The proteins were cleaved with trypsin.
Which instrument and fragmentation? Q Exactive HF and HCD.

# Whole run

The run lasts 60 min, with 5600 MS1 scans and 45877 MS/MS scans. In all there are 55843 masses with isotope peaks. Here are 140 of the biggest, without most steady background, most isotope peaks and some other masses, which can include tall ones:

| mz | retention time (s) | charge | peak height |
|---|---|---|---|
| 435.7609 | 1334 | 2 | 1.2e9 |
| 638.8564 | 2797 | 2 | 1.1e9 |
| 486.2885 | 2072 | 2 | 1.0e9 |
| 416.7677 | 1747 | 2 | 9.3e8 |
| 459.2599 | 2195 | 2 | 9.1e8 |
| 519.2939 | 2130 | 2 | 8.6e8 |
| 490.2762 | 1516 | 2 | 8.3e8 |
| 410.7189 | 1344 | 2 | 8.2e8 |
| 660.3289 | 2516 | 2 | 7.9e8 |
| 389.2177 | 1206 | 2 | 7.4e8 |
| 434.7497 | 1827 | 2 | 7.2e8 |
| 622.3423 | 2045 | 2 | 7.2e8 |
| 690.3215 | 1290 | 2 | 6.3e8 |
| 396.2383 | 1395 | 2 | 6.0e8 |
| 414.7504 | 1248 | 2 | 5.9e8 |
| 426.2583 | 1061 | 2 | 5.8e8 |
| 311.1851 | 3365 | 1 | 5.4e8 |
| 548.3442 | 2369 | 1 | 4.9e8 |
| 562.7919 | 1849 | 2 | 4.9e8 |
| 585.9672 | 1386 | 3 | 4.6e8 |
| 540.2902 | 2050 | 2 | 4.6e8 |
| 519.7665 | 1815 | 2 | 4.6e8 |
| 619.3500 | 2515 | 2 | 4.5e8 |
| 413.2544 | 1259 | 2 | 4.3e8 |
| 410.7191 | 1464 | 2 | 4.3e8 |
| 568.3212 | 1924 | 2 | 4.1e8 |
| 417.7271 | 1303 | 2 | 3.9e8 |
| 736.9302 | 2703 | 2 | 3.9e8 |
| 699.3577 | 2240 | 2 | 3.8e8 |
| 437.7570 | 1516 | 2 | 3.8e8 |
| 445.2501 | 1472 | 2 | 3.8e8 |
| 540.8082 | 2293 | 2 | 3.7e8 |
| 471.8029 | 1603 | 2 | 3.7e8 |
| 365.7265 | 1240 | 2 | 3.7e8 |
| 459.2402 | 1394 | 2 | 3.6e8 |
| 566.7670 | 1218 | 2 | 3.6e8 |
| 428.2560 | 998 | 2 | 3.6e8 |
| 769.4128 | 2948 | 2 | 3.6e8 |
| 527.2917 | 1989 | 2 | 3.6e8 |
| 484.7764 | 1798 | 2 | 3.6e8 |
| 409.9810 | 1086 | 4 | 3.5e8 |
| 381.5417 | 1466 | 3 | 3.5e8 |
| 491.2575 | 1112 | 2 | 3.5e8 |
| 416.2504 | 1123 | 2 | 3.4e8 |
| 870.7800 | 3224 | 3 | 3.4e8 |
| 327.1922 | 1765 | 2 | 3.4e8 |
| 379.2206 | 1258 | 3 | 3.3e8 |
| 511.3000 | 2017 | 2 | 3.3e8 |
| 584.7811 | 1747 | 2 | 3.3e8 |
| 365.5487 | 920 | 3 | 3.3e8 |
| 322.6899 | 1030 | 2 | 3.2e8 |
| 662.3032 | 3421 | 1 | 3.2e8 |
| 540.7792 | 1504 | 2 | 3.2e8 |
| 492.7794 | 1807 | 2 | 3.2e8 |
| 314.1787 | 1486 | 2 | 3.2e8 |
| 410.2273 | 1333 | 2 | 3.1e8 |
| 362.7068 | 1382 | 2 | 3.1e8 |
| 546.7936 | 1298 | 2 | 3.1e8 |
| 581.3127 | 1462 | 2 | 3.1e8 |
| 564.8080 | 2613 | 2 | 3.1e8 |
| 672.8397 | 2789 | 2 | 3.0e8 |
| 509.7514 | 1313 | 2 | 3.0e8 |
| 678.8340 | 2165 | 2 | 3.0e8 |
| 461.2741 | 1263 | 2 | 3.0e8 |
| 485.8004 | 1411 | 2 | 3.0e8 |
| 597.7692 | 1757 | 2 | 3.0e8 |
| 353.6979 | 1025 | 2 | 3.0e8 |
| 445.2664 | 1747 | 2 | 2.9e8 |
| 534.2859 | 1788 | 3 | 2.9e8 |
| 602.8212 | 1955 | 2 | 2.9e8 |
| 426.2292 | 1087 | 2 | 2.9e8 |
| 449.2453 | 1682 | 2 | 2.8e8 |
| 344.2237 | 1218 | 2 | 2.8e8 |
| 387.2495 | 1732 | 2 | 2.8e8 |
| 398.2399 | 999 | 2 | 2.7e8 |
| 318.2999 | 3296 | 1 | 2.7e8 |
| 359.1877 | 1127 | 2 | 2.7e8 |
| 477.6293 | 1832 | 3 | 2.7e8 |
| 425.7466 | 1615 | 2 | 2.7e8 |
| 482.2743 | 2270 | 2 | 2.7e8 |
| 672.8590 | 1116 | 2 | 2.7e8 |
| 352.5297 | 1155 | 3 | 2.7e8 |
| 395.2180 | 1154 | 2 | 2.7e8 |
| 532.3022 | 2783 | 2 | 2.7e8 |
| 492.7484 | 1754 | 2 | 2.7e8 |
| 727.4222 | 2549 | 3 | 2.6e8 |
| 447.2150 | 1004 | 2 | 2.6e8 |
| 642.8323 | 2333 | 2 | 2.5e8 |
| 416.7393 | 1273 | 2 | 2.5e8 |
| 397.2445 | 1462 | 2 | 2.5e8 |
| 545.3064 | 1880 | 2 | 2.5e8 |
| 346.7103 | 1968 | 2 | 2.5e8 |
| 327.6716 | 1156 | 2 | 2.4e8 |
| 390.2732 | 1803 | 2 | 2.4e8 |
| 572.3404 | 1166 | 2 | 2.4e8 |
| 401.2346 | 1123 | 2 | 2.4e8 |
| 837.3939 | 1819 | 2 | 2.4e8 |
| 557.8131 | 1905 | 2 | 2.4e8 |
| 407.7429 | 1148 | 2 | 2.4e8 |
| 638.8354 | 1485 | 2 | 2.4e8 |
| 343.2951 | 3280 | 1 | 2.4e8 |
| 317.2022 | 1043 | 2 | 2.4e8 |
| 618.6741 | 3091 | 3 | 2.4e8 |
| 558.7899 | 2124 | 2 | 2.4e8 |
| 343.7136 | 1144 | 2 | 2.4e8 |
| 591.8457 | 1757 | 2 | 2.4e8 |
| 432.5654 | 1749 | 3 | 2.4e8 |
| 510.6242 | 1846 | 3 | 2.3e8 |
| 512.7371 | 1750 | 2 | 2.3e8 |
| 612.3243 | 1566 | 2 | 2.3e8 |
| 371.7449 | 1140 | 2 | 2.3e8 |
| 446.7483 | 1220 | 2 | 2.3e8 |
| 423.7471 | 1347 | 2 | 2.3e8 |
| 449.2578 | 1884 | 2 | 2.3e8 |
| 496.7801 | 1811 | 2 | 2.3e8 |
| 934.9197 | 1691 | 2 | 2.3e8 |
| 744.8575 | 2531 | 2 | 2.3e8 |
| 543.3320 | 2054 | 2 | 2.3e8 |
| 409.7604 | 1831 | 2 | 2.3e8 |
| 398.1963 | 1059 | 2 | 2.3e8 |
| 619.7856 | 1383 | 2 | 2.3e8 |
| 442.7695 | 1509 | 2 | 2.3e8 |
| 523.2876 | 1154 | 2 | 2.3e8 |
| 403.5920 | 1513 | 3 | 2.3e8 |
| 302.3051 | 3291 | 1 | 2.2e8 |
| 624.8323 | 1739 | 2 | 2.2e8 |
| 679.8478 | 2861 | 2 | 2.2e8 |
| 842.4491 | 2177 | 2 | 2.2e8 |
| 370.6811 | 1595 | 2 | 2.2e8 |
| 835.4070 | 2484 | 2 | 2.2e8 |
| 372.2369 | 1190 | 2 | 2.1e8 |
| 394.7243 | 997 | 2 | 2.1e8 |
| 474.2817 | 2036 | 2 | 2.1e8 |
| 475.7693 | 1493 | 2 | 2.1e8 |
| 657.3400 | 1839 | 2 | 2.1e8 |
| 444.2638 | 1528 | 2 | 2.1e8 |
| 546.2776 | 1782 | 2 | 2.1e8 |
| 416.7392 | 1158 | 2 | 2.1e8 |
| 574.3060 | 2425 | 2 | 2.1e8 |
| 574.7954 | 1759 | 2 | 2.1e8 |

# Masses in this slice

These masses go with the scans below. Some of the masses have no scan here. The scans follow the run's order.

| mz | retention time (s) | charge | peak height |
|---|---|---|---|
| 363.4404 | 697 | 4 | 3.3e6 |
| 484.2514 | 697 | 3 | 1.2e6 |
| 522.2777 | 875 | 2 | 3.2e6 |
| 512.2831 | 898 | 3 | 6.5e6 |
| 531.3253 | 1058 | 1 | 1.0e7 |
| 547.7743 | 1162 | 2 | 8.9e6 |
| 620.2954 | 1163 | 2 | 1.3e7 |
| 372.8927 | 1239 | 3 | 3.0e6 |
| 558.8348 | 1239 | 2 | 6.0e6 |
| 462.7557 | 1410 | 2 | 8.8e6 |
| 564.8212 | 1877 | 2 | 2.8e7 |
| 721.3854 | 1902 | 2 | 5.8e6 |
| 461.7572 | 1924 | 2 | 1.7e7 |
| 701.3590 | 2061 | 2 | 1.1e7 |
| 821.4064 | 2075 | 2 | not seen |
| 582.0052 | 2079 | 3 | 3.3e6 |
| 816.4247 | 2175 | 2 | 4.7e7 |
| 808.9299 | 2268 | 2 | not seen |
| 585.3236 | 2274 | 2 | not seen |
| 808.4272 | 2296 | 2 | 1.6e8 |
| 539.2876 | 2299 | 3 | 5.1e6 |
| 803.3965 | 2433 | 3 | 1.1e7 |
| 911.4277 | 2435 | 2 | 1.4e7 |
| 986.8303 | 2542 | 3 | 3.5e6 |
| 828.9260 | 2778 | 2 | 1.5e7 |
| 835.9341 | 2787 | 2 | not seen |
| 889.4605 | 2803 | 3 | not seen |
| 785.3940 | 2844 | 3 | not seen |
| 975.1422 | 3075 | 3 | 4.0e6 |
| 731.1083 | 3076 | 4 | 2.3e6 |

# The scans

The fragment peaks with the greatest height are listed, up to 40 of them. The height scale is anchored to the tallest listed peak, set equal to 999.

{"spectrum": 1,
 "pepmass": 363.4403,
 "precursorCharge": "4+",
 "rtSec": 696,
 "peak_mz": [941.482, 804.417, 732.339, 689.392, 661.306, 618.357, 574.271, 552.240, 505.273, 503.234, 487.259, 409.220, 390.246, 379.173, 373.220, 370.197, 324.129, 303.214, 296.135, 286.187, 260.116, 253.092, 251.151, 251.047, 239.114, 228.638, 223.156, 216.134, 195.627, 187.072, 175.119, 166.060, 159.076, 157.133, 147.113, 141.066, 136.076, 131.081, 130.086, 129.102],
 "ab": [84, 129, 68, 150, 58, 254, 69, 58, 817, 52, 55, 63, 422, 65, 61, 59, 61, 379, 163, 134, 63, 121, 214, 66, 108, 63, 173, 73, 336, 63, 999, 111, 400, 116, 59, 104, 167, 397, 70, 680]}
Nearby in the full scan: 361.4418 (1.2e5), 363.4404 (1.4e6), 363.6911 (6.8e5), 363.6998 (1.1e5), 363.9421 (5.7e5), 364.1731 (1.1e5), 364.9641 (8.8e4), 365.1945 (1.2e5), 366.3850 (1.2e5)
Best hit: TGTHIHDAIDSKR
Confidence in the match: 99%
Assigned peaks: {"y1": 175.119, "y2": 303.214, "y3": 390.246, "y3^2": 195.627, "y4": 505.273, "y5": 618.357, "y6": 689.392, "y7": 804.417, "y8": 941.482, "b2": 159.076, "y2-NH3": 286.187, "y3-NH3": 373.220, "y4-H2O": 487.259, "b2-H2O": 141.066, "b4-H2O": 379.173, "a2": 131.081, "internal DA": 187.072, "internal SK": 216.134, "internal HI-CO": 223.156, "internal TH": 239.114, "internal HI": 251.151, "internal HD": 253.092, "internal GTH": 296.135, "internal HDA": 324.129, "internal GTHI": 409.220, "internal HIHD": 503.234}

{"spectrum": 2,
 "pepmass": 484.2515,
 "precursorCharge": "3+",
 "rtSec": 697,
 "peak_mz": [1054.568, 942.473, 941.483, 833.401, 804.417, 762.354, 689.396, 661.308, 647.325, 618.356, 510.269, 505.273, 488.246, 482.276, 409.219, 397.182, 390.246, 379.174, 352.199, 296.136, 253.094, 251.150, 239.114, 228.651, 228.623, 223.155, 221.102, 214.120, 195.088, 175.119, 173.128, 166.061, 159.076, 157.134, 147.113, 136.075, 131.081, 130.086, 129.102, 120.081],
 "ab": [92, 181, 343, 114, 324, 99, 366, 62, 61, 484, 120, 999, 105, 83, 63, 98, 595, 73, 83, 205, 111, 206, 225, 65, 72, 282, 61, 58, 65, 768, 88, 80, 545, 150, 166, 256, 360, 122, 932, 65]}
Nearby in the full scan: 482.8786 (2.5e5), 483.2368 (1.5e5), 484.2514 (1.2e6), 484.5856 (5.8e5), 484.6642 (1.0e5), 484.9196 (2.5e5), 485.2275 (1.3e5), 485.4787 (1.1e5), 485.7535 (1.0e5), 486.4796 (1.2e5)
Same neutral mass as scan 1, in a different charge state and at about the same time. Shared peaks include that scan's b2, y1, y3, y4, y5, y6, y7 and y8.
Best hit: TGTHIHDAIDSKR
Confidence in the match: 99%
Assigned peaks: {"y1": 175.119, "y3": 390.246, "y4": 505.273, "y5": 618.356, "y6": 689.396, "y7": 804.417, "y8": 941.483, "y9": 1054.568, "b2": 159.076, "b4": 397.182, "b5": 510.269, "b6": 647.325, "b7": 762.354, "b8": 833.401, "y4-NH3": 488.246, "b4-H2O": 379.174, "a2": 131.081, "a5": 482.276, "internal TH-H2O": 221.102, "internal HI-CO": 223.155, "internal TH": 239.114, "internal HI": 251.150, "internal HD": 253.094, "internal GTH": 296.136, "internal THI": 352.199, "internal GTHI": 409.219}

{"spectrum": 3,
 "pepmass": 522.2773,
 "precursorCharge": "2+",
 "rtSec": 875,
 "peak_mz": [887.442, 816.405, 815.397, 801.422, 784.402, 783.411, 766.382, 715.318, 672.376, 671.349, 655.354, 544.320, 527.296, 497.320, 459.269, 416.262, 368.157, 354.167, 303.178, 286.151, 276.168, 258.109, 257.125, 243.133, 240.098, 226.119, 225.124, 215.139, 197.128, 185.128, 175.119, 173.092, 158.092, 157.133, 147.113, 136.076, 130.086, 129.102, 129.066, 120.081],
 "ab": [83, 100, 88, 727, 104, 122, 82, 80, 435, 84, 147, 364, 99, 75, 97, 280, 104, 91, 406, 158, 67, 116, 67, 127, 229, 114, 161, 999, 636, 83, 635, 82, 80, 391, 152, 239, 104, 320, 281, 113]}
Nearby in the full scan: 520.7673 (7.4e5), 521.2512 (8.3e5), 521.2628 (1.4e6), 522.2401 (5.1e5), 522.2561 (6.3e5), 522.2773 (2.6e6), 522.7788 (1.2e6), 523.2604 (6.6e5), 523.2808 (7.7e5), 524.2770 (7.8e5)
Best hit: EIEQQIQR
Confidence in the match: 99%
Assigned peaks: {"y1": 175.119, "y2": 303.178, "y3": 416.262, "y4": 544.320, "y5": 672.376, "y6": 801.422, "b2": 243.133, "y1-NH3": 158.092, "y2-NH3": 286.151, "y4-NH3": 527.296, "y5-NH3": 655.354, "y6-H2O": 783.411, "y6-NH3": 784.402, "b2-H2O": 225.124, "b3-H2O": 354.167, "a2": 215.139, "internal EQ-H2O": 240.098, "internal QQ": 257.125, "internal EQ": 258.109}

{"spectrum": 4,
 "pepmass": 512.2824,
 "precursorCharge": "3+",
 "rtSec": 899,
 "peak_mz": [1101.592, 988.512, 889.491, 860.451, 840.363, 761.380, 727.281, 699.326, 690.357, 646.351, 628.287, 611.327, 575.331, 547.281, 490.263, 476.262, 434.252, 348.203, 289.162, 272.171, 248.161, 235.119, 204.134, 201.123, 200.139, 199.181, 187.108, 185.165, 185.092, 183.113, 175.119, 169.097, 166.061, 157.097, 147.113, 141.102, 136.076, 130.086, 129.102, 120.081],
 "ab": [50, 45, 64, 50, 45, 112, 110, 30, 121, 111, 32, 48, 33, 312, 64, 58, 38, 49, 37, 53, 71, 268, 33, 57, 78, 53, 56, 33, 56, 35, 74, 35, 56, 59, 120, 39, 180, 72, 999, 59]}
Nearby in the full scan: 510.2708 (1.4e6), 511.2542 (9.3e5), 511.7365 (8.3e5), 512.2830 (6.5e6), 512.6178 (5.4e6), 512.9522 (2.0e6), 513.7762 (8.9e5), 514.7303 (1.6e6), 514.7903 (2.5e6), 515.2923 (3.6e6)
Best hit: AKPHIQVDVGGGQTK
Confidence in the match: 99%
Assigned peaks: {"y1": 147.113, "y2": 248.161, "y5": 490.263, "y6": 547.281, "y7": 646.351, "y8": 761.380, "y9": 860.451, "y10": 988.512, "y11": 1101.592, "b2": 200.139, "b4": 434.252, "b8": 889.491, "y1-H2O": 129.102, "y1-NH3": 130.086, "b2-NH3": 183.113, "internal PHI": 348.203, "internal PHIQ": 476.262, "internal PHIQV": 575.331, "internal PHIQVD": 690.357}

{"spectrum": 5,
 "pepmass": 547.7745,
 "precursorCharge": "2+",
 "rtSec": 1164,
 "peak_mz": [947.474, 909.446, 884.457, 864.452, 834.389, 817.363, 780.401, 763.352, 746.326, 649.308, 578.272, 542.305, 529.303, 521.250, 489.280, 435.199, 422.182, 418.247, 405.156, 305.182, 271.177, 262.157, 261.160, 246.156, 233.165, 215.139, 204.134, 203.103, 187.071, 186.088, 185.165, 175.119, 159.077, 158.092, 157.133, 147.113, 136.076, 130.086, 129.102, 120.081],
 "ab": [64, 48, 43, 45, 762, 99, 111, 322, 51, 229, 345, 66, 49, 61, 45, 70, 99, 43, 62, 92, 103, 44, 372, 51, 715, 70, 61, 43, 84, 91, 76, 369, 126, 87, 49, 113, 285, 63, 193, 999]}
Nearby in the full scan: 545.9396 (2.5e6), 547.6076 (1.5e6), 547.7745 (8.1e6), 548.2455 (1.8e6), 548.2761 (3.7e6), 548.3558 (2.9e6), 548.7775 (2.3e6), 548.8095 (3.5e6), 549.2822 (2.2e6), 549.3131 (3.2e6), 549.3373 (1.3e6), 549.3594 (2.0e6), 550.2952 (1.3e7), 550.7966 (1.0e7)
Best hit: FLANAGVC[Carbamidomethyl]SR
Confidence in the match: 99%
Assigned peaks: {"y1": 175.119, "y3": 422.182, "y4": 521.250, "y5": 578.272, "y6": 649.308, "y7": 763.352, "y8": 834.389, "y9": 947.474, "b2": 261.160, "y1-NH3": 158.092, "y3-NH3": 405.156, "y7-NH3": 746.326, "y8-NH3": 817.363, "a2": 233.165, "internal AN": 186.088, "Imm-F": 120.081}

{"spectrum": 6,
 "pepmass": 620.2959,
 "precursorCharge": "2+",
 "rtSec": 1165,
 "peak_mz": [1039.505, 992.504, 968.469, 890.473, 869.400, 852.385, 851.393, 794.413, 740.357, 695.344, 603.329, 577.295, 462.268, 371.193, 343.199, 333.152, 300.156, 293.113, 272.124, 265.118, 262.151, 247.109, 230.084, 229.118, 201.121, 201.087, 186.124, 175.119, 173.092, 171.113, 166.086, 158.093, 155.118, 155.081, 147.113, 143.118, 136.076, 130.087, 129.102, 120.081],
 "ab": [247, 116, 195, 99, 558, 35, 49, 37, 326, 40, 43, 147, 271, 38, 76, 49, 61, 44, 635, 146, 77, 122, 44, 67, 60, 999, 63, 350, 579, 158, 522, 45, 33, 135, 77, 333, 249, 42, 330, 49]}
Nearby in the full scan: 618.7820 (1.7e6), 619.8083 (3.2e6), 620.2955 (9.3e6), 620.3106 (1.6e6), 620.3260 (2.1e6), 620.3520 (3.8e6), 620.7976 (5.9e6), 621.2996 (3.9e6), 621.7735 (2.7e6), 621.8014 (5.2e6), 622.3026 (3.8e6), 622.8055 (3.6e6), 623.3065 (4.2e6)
Best hit: AEAVEYDSISR
Confidence in the match: 99%
Assigned peaks: {"y1": 175.119, "y2": 262.151, "y4": 462.268, "y5": 577.295, "y6": 740.357, "y7": 869.400, "y8": 968.469, "y9": 1039.505, "b2": 201.087, "b3": 272.124, "b4": 371.193, "y1-NH3": 158.093, "y7-H2O": 851.393, "a2": 173.092, "a4": 343.199, "internal AV-CO": 143.118, "internal AV": 171.113, "internal VE": 229.118, "internal EY-CO": 265.118, "internal EY": 293.113, "internal EAV": 300.156, "Imm-Y": 136.076}

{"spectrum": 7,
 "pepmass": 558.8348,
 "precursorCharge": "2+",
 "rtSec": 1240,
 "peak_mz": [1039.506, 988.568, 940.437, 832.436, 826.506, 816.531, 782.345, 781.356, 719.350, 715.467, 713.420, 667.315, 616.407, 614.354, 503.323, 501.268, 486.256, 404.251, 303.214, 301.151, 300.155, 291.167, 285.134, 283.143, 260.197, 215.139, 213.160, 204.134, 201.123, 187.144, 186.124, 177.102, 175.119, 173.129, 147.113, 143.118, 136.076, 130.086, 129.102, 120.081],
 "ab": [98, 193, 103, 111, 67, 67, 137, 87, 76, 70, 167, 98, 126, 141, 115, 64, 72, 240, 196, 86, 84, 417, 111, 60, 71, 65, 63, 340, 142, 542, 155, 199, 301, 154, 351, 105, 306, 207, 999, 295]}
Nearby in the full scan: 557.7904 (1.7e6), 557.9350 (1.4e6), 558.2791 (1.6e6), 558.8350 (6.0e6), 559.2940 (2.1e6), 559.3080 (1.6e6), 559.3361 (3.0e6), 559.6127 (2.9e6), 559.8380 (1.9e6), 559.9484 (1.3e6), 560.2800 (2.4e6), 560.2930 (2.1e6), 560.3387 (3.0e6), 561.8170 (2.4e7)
Best hit: KGDTVLVLSGK
Confidence in the match: 99%
Assigned peaks: {"y1": 147.113, "y2": 204.134, "y3": 291.167, "y4": 404.251, "y5": 503.323, "y6": 616.407, "y7": 715.467, "y8": 816.531, "y10": 988.568, "b2": 186.124, "b3": 301.151, "b5": 501.268, "b6": 614.354, "b7": 713.420, "b8": 826.506, "y1-H2O": 129.102, "y1-NH3": 130.086, "b3-H2O": 283.143}

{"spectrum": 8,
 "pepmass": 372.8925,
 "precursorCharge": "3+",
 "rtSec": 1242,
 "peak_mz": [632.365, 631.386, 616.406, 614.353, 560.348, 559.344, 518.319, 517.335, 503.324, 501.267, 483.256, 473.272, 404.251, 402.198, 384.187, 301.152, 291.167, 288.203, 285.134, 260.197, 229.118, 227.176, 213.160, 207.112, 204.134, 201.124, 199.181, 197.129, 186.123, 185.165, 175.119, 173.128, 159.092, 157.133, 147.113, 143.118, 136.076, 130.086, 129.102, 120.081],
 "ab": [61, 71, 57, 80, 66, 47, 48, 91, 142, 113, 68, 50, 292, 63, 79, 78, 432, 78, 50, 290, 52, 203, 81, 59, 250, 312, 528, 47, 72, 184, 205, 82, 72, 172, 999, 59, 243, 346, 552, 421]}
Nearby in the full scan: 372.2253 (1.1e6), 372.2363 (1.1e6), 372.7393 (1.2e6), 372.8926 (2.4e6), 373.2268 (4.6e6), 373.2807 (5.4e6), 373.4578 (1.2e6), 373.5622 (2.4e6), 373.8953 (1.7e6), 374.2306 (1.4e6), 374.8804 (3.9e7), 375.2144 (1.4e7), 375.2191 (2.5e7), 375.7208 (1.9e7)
The same neutral mass as scan 7, in a different charge state and at about the same time. Shared peaks include that scan's b5, b6, y1, y2, y3, y4, y5 and y6.
Best hit: KGDTVLVLSGK
Confidence in the match: 99%
Assigned peaks: {"y1": 147.113, "y2": 204.134, "y3": 291.167, "y4": 404.251, "y5": 503.324, "y6": 616.406, "b2": 186.123, "b3": 301.152, "b4": 402.198, "b5": 501.267, "b6": 614.353, "y1-H2O": 129.102, "y1-NH3": 130.086, "b4-H2O": 384.187, "b5-H2O": 483.256, "a5": 473.272, "internal TV-CO": 173.128, "internal VL-CO": 185.165, "internal TV": 201.124, "internal VL": 213.160}

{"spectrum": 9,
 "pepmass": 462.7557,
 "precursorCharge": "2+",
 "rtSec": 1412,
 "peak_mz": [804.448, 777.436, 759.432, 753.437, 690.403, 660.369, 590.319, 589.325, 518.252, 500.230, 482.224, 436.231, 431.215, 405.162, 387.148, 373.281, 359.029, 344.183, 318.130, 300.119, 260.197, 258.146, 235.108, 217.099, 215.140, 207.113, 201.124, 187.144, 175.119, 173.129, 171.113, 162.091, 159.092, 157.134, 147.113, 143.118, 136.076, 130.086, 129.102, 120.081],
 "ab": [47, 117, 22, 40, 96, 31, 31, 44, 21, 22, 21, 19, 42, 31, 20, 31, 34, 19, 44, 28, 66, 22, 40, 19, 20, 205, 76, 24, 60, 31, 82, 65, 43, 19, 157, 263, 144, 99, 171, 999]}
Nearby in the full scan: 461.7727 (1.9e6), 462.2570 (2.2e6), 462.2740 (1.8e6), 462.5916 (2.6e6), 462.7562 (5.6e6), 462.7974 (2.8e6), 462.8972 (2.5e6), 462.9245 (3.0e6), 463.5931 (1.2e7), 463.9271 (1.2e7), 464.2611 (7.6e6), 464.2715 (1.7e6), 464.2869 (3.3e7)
Best hit: FSSTELIK
Confidence in the match: 99%
Assigned peaks: {"y1": 147.113, "y2": 260.197, "y3": 373.281, "y6": 690.403, "y7": 777.436, "b2": 235.108, "y1-H2O": 129.102, "y1-NH3": 130.086, "y7-H2O": 759.432, "b2-H2O": 217.099, "a2": 207.113, "internal STE-H2O": 300.119, "internal STE": 318.130, "internal TEL": 344.183, "internal SSTE": 405.162, "internal STEL": 431.215, "Imm-F": 120.081}

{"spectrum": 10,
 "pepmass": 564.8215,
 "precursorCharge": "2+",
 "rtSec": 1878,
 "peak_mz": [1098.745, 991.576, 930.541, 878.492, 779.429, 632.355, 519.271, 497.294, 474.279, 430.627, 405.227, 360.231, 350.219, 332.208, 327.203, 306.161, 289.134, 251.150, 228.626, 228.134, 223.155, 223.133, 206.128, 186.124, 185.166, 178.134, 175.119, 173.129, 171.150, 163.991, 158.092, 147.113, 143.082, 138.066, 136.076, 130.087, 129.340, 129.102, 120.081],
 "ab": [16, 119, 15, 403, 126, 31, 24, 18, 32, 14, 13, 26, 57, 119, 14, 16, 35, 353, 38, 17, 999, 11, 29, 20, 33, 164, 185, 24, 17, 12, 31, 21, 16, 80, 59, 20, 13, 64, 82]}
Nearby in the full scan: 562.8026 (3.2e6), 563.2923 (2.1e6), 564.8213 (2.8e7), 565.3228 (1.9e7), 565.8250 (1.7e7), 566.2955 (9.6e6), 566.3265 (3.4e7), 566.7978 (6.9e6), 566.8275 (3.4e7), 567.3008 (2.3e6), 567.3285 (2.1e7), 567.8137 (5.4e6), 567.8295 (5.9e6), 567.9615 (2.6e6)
Best hit: HIVFLNVMR
Confidence in the match: 99%
Assigned peaks: {"y1": 175.119, "y2": 306.161, "y3": 405.227, "y4": 519.271, "y5": 632.355, "y6": 779.429, "y7": 878.492, "y8": 991.576, "b2": 251.150, "b3": 350.219, "y1-NH3": 158.092, "y2-NH3": 289.134, "b3-H2O": 332.208, "a2": 223.155, "internal LN": 228.134, "internal LNV": 327.203, "internal IVF": 360.231, "Imm-F": 120.081}

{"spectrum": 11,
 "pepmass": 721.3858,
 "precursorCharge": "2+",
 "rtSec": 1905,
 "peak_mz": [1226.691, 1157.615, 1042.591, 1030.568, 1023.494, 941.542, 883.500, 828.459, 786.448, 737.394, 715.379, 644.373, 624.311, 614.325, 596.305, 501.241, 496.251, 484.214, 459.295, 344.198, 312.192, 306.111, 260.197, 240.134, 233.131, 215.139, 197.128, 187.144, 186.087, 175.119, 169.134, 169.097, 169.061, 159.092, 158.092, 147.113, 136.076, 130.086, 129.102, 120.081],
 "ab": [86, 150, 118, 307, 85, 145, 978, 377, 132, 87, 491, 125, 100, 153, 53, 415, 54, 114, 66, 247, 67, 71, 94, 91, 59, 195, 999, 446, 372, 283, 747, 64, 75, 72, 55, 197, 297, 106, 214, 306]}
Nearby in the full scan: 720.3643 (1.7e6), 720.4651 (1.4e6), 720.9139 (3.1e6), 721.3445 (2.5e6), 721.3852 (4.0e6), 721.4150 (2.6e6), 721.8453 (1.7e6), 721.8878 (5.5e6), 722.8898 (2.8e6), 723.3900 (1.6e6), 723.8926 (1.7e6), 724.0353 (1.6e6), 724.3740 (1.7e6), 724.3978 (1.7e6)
Best hit: ANVDTLITIPNDR
Confidence in the match: 99%
Assigned peaks: {"y1": 175.119, "y4": 501.241, "y6": 715.379, "y9": 1042.591, "y10": 1157.615, "b2": 186.087, "b6": 614.325, "b8": 828.459, "b9": 941.542, "y4-NH3": 484.214, "b2-NH3": 169.061, "b6-H2O": 596.305, "a2": 158.092}
Likely also present: TLPVFPAAGQAQIK (2+), giving y1 147.113, b2 215.139, y2 260.197, b3 312.192, y4 459.295, y6 644.373, y8 786.448, y9 883.500, y10 1030.568, y12 1226.691

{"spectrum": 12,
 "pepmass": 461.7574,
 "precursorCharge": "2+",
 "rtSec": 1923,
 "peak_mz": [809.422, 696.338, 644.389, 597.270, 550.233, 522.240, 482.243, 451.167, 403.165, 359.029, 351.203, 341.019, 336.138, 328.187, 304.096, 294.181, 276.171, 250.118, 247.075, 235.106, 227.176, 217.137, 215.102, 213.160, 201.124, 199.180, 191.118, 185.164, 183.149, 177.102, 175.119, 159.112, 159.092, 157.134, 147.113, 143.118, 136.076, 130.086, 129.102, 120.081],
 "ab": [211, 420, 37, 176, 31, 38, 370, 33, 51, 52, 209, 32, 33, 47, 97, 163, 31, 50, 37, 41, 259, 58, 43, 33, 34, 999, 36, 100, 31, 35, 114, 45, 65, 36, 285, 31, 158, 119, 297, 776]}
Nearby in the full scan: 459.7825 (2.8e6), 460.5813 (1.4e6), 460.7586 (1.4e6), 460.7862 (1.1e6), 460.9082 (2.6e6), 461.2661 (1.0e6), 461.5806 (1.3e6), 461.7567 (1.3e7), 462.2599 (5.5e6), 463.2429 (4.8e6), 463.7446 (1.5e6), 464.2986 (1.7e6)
Best hit: ILVDMGFK
Confidence in the match: 99%
Assigned peaks: {"y1": 147.113, "y2": 294.181, "y3": 351.203, "y4": 482.243, "y5": 597.270, "y6": 696.338, "y7": 809.422, "b2": 227.176, "y1-H2O": 129.102, "y1-NH3": 130.086, "y2-H2O": 276.171, "a2": 199.180, "internal LV-CO": 185.164, "internal LV": 213.160, "internal VD": 215.102, "internal DM": 247.075, "internal DMG": 304.096, "internal LVD": 328.187, "internal MGF": 336.138, "internal VDMG": 403.165, "internal DMGF": 451.167, "Imm-F": 120.081}

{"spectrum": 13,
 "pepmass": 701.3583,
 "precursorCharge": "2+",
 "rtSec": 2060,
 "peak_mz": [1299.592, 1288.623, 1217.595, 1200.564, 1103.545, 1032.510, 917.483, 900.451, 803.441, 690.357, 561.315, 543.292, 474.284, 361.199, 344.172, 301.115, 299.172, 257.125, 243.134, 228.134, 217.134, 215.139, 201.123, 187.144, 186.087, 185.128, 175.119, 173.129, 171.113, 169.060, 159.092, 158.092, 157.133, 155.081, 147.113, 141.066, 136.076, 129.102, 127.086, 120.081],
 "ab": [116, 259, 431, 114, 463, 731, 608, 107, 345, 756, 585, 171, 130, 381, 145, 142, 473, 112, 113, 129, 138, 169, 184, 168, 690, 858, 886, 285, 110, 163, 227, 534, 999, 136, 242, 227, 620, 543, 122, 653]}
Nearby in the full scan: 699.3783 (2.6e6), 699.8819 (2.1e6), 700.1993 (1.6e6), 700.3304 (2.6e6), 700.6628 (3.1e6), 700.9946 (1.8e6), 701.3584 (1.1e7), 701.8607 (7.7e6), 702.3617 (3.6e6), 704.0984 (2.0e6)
Best hit: IANADNLESIWR
Confidence in the match: 99%
Assigned peaks: {"y1": 175.119, "y2": 361.199, "y3": 474.284, "y4": 561.315, "y5": 690.357, "y6": 803.441, "y7": 917.483, "y8": 1032.510, "y9": 1103.545, "y10": 1217.595, "y11": 1288.623, "b2": 185.128, "b3": 299.172, "y1-NH3": 158.092, "y2-NH3": 344.172, "y7-NH3": 900.451, "y10-NH3": 1200.564, "a2": 157.133, "internal SI-CO": 173.129, "internal AN": 186.087, "internal SI": 201.123, "internal LE-CO": 215.139, "internal NL": 228.134, "internal LE": 243.134, "internal ANA": 257.125, "internal NAD": 301.115, "Imm-W": 159.092}

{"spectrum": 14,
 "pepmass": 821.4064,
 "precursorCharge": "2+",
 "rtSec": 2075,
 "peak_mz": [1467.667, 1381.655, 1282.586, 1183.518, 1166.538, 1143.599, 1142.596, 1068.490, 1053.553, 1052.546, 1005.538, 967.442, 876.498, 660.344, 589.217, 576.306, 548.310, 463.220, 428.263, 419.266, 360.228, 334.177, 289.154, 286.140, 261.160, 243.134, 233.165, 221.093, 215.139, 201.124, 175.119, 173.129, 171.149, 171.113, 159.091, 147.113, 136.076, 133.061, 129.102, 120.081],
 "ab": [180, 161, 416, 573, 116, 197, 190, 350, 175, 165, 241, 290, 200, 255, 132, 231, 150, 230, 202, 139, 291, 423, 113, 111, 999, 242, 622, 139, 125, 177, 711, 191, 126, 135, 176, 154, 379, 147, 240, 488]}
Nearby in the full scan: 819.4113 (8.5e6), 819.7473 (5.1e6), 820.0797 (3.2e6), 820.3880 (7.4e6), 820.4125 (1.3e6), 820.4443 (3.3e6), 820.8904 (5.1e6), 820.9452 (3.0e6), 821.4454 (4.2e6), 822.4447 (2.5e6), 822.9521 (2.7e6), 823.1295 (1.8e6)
Best hit: LFVVDTFC[Carbamidomethyl]GANAATR
Confidence in the match: 99%
Assigned peaks: {"y1": 175.119, "y7": 660.344, "y9": 967.442, "y10": 1068.490, "y11": 1183.518, "y12": 1282.586, "y13": 1381.655, "b2": 261.160, "b3": 360.228, "a2": 233.165, "internal VDTF": 463.220, "Imm-F": 120.081}

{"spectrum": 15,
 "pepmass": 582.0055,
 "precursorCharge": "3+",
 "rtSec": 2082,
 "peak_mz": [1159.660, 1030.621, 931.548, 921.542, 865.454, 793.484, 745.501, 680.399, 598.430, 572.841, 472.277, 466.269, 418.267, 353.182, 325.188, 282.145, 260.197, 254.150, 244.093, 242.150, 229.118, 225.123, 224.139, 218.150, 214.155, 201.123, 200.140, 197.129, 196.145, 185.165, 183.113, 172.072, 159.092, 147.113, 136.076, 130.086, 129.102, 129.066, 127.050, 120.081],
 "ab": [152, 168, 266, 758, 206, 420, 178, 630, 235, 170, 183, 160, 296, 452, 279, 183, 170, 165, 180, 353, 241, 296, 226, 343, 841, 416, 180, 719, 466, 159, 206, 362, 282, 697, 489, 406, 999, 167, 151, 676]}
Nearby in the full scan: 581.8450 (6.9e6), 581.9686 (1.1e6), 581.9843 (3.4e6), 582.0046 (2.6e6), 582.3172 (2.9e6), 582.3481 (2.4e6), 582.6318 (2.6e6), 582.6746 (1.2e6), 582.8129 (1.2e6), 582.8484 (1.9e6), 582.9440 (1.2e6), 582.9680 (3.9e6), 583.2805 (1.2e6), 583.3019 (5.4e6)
Best hit: GNIGVTTENIFPIIKK
Confidence in the match: 90%
Assigned peaks: {"y1": 147.113, "y5": 598.430, "y6": 745.501, "b2": 172.072, "y1-H2O": 129.102, "y1-NH3": 130.086, "Imm-F": 120.081}

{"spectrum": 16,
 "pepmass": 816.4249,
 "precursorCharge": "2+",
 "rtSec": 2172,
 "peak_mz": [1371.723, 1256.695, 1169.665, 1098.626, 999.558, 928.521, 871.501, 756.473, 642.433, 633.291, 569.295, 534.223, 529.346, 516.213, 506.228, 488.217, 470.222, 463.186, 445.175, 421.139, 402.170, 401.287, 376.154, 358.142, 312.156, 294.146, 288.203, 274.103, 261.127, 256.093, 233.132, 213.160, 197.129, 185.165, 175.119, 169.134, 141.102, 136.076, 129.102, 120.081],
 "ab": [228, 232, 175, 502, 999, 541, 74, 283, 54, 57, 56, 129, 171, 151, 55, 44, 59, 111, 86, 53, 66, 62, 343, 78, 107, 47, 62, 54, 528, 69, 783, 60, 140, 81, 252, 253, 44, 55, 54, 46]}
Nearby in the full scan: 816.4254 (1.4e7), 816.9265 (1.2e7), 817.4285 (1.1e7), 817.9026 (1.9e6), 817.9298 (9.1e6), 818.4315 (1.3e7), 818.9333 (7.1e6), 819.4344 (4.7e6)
Best hit: M[Oxidation]LDSAVAGDNIGALLR
Confidence in the match: 99%
Assigned peaks: {"y1": 175.119, "y2": 288.203, "y3": 401.287, "y5": 529.346, "y6": 642.433, "y7": 756.473, "y8": 871.501, "y9": 928.521, "y10": 999.558, "y11": 1098.626, "y12": 1169.665, "y13": 1256.695, "y14": 1371.723, "b2": 261.127, "b3": 376.154, "b4": 463.186, "b5": 534.223, "b6": 633.291, "b2-CH4SO": 197.129, "b3-CH4SO": 312.156, "b3-H2O": 358.142, "b4-H2O": 445.175, "b5-CH4SO": 470.222, "b5-H2O": 516.213, "b6-CH4SO": 569.295, "a2": 233.132, "a5": 506.228, "internal DSA-H2O": 256.093, "internal DSA": 274.103}

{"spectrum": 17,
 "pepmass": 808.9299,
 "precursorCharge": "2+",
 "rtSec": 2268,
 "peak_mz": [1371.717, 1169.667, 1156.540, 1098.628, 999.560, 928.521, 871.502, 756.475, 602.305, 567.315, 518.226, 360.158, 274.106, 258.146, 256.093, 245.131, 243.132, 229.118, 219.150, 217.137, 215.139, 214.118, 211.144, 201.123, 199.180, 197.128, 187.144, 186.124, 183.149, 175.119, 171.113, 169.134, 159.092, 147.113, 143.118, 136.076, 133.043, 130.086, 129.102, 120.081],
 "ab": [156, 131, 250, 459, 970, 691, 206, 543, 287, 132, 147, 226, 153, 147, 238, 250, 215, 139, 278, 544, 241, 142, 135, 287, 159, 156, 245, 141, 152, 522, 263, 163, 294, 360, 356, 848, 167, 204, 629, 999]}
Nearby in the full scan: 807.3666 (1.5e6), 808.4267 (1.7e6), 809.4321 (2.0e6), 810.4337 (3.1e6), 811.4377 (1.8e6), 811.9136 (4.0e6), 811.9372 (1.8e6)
Best hit: MLDSAVAGDNIGALLR via the M+1 peak
Confidence in the match: 99%
Assigned peaks: {"y1": 175.119, "y7": 756.475, "y8": 871.502, "y9": 928.521, "y10": 999.560, "y11": 1098.628, "y12": 1169.667, "y14": 1371.717, "b2": 245.131, "b3": 360.158, "b5": 518.226, "a2": 217.137, "internal DSA-H2O": 256.093, "internal SAV": 258.146, "internal DSA": 274.106}

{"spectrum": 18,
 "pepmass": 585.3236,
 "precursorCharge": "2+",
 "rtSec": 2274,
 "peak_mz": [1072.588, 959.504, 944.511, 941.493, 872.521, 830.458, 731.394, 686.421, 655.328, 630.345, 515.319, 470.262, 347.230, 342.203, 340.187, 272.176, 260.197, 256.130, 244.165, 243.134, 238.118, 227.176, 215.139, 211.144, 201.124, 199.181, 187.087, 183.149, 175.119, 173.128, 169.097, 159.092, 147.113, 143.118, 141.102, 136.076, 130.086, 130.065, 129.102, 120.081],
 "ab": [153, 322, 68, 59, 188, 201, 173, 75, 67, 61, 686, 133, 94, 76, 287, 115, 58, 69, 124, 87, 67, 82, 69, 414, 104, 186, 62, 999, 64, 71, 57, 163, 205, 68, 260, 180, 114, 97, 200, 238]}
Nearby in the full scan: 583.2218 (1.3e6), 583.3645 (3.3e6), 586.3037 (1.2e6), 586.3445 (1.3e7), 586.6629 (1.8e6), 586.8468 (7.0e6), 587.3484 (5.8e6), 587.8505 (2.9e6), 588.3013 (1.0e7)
Best hit: PLEVTDPASIK
Confidence in the match: 99%
Assigned peaks: {"y1": 147.113, "y2": 260.197, "y3": 347.230, "y5": 515.319, "y6": 630.345, "y7": 731.394, "y8": 830.458, "y9": 959.504, "y10": 1072.588, "b2": 211.144, "b3": 340.187, "b6": 655.328, "y1-H2O": 129.102, "y1-NH3": 130.086, "y9-H2O": 941.493, "a2": 183.149, "internal PA-CO": 141.102, "internal PA": 169.097, "internal VT-CO": 173.128, "internal VT": 201.124, "internal LE-CO": 215.139, "internal PAS-H2O": 238.118, "internal LE": 243.134, "internal PAS": 256.130, "internal LEV": 342.203}

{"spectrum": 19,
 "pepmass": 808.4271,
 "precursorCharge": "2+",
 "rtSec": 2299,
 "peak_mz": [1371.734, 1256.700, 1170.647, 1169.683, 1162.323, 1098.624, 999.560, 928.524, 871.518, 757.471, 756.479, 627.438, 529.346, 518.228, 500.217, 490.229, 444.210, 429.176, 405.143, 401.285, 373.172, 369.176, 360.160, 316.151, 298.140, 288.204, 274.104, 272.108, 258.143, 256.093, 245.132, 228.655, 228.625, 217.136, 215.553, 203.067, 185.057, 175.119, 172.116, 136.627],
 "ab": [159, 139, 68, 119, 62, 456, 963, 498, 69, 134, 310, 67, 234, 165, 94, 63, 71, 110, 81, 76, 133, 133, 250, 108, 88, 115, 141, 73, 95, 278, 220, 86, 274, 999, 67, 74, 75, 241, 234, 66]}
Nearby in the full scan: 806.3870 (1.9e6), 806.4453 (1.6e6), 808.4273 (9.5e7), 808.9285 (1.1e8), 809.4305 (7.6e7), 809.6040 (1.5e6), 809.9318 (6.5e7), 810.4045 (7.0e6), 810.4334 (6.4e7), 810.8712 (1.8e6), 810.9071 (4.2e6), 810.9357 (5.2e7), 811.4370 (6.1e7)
Relative to scan 16, the neutral mass is about 16.00 Da lighter. The peaks in common include that scan's y3, y5, y7, y9, y10, y11, y13 and y14. Shifted by that mass: that scan's b2 to 245.132, b3 to 360.160, b5 to 518.228.
Best hit: MLDSAVAGDNIGALLR
Confidence in the match: 99%
Assigned peaks: {"y1": 175.119, "y2": 288.204, "y3": 401.285, "y5": 529.346, "y7": 756.479, "y9": 928.524, "y10": 999.560, "y11": 1098.624, "y13": 1256.700, "y14": 1371.734, "b2": 245.132, "b3": 360.160, "b5": 518.228, "b4-H2O": 429.176, "b5-H2O": 500.217, "a2": 217.136, "internal DS-H2O": 185.057, "internal DS": 203.067, "internal DSA-H2O": 256.093, "internal SAV": 258.143, "internal DSA": 274.104, "internal LDS-H2O": 298.140, "internal LDS": 316.151, "internal DSAV": 373.172}

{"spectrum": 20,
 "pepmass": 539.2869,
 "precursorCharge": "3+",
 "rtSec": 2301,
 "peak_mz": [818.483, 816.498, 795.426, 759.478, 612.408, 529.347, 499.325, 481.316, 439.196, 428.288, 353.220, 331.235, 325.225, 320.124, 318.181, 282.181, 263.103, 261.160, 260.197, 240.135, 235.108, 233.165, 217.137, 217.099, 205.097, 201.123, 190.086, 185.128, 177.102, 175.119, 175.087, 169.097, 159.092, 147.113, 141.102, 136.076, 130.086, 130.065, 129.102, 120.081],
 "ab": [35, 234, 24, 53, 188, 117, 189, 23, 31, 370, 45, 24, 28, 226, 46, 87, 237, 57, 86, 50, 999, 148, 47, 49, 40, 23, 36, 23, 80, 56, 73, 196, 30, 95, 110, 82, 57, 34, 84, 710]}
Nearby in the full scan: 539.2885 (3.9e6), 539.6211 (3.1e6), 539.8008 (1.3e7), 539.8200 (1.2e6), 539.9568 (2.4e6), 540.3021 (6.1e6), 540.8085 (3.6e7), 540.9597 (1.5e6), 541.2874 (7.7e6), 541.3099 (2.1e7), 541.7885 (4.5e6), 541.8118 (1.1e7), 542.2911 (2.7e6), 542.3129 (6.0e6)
Best hit: MLDSAVAGDNIGALLR
Confidence in the match: 60%
Assigned peaks: {"y1": 175.119, "y5": 529.347, "a2": 217.137}

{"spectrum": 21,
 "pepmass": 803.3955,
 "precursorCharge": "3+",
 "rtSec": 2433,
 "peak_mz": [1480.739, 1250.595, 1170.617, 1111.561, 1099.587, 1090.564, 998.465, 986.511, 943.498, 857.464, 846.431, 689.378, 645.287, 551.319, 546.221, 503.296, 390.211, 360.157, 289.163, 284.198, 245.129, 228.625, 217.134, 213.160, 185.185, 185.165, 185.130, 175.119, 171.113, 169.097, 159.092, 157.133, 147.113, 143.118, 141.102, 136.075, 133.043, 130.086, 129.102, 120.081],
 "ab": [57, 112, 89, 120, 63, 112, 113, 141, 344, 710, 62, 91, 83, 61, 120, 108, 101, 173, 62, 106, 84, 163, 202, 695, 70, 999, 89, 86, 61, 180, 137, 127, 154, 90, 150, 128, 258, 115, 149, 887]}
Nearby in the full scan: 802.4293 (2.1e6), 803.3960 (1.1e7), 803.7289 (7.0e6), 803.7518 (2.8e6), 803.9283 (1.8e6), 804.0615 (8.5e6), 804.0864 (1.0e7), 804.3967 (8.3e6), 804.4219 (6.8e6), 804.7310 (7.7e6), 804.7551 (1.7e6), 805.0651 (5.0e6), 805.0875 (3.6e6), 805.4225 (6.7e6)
Best hit: VIAPFDGEVMVC[Carbamidomethyl]FPTGHAYGLK
Confidence in the match: 90%
Assigned peaks: {"y1": 147.113, "y5": 551.319, "y9": 943.498, "y10": 1090.564, "y11": 1250.595, "b2": 213.160, "b3": 284.198, "y1-H2O": 129.102, "y1-NH3": 130.086, "a2": 185.165, "internal AP-CO": 141.102, "internal GL-CO": 143.118, "internal IA-CO": 157.133, "internal AP": 169.097, "internal GL": 171.113, "internal IA": 185.130, "internal PF-CO": 217.134, "internal PF": 245.129, "internal PFD": 360.157, "internal PFDGE": 546.221, "internal PFDGEV": 645.287, "Imm-F": 120.081, "Imm-C(cam)": 133.043, "Imm-Y": 136.075}

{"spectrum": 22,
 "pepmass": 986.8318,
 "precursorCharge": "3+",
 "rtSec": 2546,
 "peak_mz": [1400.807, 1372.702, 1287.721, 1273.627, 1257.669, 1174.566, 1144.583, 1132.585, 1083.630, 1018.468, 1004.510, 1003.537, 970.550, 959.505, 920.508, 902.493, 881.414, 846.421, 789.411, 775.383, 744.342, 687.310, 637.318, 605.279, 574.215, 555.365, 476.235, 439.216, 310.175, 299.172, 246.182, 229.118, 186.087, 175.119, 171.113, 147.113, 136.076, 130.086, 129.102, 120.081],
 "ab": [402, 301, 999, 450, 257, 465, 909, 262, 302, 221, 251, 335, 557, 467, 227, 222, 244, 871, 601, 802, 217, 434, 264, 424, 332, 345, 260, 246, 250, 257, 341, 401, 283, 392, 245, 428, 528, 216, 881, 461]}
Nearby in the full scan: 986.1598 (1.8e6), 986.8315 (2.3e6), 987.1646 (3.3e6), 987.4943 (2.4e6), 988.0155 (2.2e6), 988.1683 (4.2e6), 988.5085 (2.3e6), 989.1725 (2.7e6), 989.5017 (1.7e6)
Best hit: [Gln->pyro-Glu]-QVVEYAHAHGVVVEAELGQLAGIEDDVK
Confidence in the match: 99%
Assigned peaks: {"y1": 147.113, "y2": 246.182, "y4": 476.235, "y5": 605.279, "y7": 775.383, "y8": 846.421, "y9": 959.505, "y11": 1144.583, "y12": 1257.669, "b3": 310.175, "b4": 439.216, "b8": 881.414, "b9": 1018.468, "b11": 1174.566, "b12": 1273.627, "b12^2": 637.318, "b13": 1372.702, "y1-H2O": 129.102, "y1-NH3": 130.086, "internal LG": 171.113, "internal GQ": 186.087, "internal VE": 229.118, "internal LGQ": 299.172, "Imm-Y": 136.076}

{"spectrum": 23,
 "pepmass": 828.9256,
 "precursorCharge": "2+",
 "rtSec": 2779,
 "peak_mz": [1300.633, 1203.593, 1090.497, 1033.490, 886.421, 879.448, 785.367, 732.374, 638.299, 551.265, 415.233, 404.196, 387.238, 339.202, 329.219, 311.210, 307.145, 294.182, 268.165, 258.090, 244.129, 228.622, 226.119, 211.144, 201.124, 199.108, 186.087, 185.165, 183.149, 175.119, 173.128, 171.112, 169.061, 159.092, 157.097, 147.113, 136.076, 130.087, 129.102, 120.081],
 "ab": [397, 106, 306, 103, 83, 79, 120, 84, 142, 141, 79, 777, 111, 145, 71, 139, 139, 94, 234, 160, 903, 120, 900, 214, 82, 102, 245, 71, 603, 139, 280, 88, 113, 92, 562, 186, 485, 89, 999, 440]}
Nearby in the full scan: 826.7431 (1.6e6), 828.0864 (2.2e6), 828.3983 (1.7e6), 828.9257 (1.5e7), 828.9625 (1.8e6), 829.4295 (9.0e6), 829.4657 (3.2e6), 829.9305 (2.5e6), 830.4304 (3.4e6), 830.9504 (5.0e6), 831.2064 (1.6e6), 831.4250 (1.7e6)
Best hit: GVSLPLGFTFSFPC[Carbamidomethyl]K
Confidence in the match: 99%
Assigned peaks: {"y1": 147.113, "y2": 307.145, "y3": 404.196, "y4": 551.265, "y5": 638.299, "y6": 785.367, "y7": 886.421, "y8": 1033.490, "y9": 1090.497, "y10": 1203.593, "y11": 1300.633, "b2": 157.097, "b3": 244.129, "y1-NH3": 130.087, "b3-H2O": 226.119, "b4-H2O": 339.202, "a2": 129.102, "internal LG": 171.112, "internal SL-CO": 173.128, "internal LP-CO": 183.149, "internal SL": 201.124, "internal LP": 211.144, "internal PC[Carbamidomethyl]": 258.090, "internal PLG": 268.165, "internal PLGF": 415.233, "Imm-F": 120.081}

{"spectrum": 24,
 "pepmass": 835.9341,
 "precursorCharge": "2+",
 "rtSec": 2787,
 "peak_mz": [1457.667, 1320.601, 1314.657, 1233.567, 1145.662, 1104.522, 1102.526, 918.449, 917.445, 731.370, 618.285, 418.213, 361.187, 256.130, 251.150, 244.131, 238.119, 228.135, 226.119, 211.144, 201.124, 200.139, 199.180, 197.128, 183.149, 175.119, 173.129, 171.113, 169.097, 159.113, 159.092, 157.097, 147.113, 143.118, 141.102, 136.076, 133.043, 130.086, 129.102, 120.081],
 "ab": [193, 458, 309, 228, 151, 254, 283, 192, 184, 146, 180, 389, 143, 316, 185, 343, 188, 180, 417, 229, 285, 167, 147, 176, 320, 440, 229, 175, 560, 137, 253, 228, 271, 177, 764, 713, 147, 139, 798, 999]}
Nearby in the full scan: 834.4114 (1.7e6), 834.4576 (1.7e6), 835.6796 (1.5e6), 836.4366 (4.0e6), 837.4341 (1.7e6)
Best hit: GVSLPLGFTFSFPC[Propionamide]K
Confidence in the match: 40%
Assigned peaks: {"y1": 147.113, "y3": 418.213, "y9": 1104.522, "y11": 1314.657, "b2": 157.097, "b3": 244.131, "y1-NH3": 130.086, "b3-H2O": 226.119, "a2": 129.102, "Imm-F": 120.081}

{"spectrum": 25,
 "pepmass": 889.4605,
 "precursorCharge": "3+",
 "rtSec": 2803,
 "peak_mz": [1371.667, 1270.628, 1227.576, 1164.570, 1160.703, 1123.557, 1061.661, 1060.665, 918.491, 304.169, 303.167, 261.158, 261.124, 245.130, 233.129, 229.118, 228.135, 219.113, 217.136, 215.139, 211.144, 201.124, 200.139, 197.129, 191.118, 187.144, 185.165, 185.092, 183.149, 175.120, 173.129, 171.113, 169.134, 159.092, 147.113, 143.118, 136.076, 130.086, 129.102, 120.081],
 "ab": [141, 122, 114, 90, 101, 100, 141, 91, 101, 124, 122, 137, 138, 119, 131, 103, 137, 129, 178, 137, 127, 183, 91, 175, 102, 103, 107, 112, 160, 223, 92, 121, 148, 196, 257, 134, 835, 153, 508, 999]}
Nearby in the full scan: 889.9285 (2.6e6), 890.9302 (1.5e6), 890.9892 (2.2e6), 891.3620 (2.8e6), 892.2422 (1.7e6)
Best hit: FATTLNQGMELLNAEIESLKAENK via the M+2 peak
Confidence in the match: 60%
Assigned peaks: {"y1": 147.113, "y2": 261.158, "y8": 918.491, "b2": 219.113, "y1-H2O": 129.102, "y1-NH3": 130.086, "y21-NH3^2": 1164.570, "a2": 191.118, "Imm-F": 120.081}

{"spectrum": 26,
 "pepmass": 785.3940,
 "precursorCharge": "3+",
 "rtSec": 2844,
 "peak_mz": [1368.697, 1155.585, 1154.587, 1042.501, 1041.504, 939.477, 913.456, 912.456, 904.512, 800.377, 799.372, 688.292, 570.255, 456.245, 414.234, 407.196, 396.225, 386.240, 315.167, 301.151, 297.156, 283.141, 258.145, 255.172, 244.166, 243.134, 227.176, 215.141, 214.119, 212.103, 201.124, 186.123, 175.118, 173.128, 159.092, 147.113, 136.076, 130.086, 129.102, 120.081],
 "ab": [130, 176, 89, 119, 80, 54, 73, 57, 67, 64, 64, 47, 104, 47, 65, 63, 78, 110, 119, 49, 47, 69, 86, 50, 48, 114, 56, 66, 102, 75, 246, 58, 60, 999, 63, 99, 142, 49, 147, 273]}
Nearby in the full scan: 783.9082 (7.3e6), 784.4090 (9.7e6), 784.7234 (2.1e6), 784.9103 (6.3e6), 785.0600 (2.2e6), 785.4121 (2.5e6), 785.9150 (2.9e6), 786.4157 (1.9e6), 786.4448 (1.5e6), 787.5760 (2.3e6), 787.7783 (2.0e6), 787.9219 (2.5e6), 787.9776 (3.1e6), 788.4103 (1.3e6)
Best hit: VSGTPNNDILQQFSDTFAAISK via the M+1 peak
Confidence in the match: 60%
Not ruled out: VNGNSIIGPSHANTENNIHHTK, 10%
Different peptides fit this precursor.
Assigned peaks for the first candidate: {"y1": 147.113, "y9": 939.477, "y1-H2O": 129.102, "y1-NH3": 130.086, "y4-NH3^2": 201.124, "Imm-F": 120.081}

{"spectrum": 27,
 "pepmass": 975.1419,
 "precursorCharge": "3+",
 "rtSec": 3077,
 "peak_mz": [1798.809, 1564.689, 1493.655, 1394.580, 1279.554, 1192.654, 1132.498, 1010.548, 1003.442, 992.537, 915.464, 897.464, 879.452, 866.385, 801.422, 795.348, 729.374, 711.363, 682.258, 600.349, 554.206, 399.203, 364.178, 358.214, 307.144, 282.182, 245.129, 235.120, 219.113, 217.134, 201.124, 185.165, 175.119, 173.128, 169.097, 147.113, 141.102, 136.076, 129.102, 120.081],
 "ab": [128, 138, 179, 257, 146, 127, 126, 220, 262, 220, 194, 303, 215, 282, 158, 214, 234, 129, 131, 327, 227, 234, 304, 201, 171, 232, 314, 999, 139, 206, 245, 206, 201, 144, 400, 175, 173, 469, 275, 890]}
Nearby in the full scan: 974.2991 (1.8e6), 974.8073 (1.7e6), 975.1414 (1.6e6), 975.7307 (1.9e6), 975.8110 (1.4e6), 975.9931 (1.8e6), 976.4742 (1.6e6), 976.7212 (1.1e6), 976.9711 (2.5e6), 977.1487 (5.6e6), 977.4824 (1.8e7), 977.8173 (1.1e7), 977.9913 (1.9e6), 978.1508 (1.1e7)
Best hit: HPFLYAPAILSFAVDFEHALQSC[Carbamidomethyl]C[Carbamidomethyl]K via the M+2 peak
Confidence in the match: 99%
Assigned peaks: {"y1": 147.113, "y2": 307.144, "y4": 554.206, "y5": 682.258, "y6": 795.348, "y7": 866.385, "y8": 1003.442, "y9": 1132.498, "y10": 1279.554, "y11": 1394.580, "y12": 1493.655, "y13": 1564.689, "y15": 1798.809, "b2": 235.120, "b6": 729.374, "b8": 897.464, "b9": 1010.548, "y1-H2O": 129.102, "b3-H2O": 364.178, "b6-H2O": 711.363, "b8-H2O": 879.452, "b9-H2O": 992.537, "b11-H2O": 1192.654, "internal AP-CO": 141.102, "internal AP": 169.097, "internal LS-CO": 173.128, "internal LS": 201.124, "internal PF-CO": 217.134, "internal FA": 219.113, "internal PF": 245.129, "internal PAI": 282.182, "internal PFL": 358.214, "Imm-F": 120.081, "Imm-Y": 136.076}

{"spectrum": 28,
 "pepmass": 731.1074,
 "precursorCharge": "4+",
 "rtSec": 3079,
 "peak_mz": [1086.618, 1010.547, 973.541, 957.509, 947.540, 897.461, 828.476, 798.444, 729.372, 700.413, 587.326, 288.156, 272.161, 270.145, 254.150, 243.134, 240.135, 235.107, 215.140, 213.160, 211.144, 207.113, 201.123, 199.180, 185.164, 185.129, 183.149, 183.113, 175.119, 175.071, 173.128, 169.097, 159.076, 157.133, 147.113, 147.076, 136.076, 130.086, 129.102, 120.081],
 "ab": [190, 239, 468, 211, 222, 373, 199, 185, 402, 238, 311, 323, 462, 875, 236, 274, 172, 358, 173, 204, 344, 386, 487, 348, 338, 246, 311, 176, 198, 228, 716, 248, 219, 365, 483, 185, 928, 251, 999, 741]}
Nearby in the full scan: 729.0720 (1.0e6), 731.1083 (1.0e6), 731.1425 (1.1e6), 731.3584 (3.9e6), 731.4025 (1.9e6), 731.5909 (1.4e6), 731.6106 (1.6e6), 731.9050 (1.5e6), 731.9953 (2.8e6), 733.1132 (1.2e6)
Best hit: HPFLYAPAILSFAVDFEHALQSC[Carbamidomethyl]C[Carbamidomethyl]K
Confidence in the match: 60%
Assigned peaks: {"y1": 147.113, "b6": 729.372, "b8": 897.461, "b9": 1010.547, "y1-H2O": 129.102, "y1-NH3": 130.086, "internal APA": 240.135, "Imm-F": 120.081, "Imm-Y": 136.076}

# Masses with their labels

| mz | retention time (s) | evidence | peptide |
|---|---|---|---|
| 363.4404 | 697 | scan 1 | TGTHIHDAIDSKR |
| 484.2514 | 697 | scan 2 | TGTHIHDAIDSKR |
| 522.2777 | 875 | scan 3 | EIEQQIQR |
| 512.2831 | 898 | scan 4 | AKPHIQVDVGGGQTK |
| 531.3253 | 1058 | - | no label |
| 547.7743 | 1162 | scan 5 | FLANAGVC[Carbamidomethyl]SR |
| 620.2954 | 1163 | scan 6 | AEAVEYDSISR |
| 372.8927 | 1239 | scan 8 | KGDTVLVLSGK |
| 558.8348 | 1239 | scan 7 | KGDTVLVLSGK |
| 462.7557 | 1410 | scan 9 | FSSTELIK |
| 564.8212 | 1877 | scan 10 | HIVFLNVMR |
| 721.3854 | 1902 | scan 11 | ANVDTLITIPNDR |
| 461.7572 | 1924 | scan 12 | ILVDMGFK |
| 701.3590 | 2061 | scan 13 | IANADNLESIWR |
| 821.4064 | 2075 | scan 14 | LFVVDTFC[Carbamidomethyl]GANAATR |
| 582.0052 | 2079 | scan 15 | GNIGVTTENIFPIIKK |
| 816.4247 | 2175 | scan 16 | M[Oxidation]LDSAVAGDNIGALLR |
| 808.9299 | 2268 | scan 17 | MLDSAVAGDNIGALLR via the M+1 peak |
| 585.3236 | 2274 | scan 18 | PLEVTDPASIK |
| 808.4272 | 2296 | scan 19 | MLDSAVAGDNIGALLR |
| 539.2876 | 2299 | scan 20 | MLDSAVAGDNIGALLR (uncertain) |
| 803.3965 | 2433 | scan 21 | VIAPFDGEVMVC[Carbamidomethyl]FPTGHAYGLK |
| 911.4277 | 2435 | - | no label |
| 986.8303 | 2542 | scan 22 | [Gln->pyro-Glu]-QVVEYAHAHGVVVEAELGQLAGIEDDVK |
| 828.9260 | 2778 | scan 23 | GVSLPLGFTFSFPC[Carbamidomethyl]K |
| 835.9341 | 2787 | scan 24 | GVSLPLGFTFSFPC[Propionamide]K (only a guess) |
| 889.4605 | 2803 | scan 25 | FATTLNQGMELLNAEIESLKAENK via the M+2 peak (uncertain) |
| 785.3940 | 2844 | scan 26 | VSGTPNNDILQQFSDTFAAISK via the M+1 peak (uncertain) |
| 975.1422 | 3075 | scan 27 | HPFLYAPAILSFAVDFEHALQSC[Carbamidomethyl]C[Carbamidomethyl]K via the M+2 peak |
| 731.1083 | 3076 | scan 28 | HPFLYAPAILSFAVDFEHALQSC[Carbamidomethyl]C[Carbamidomethyl]K (uncertain) |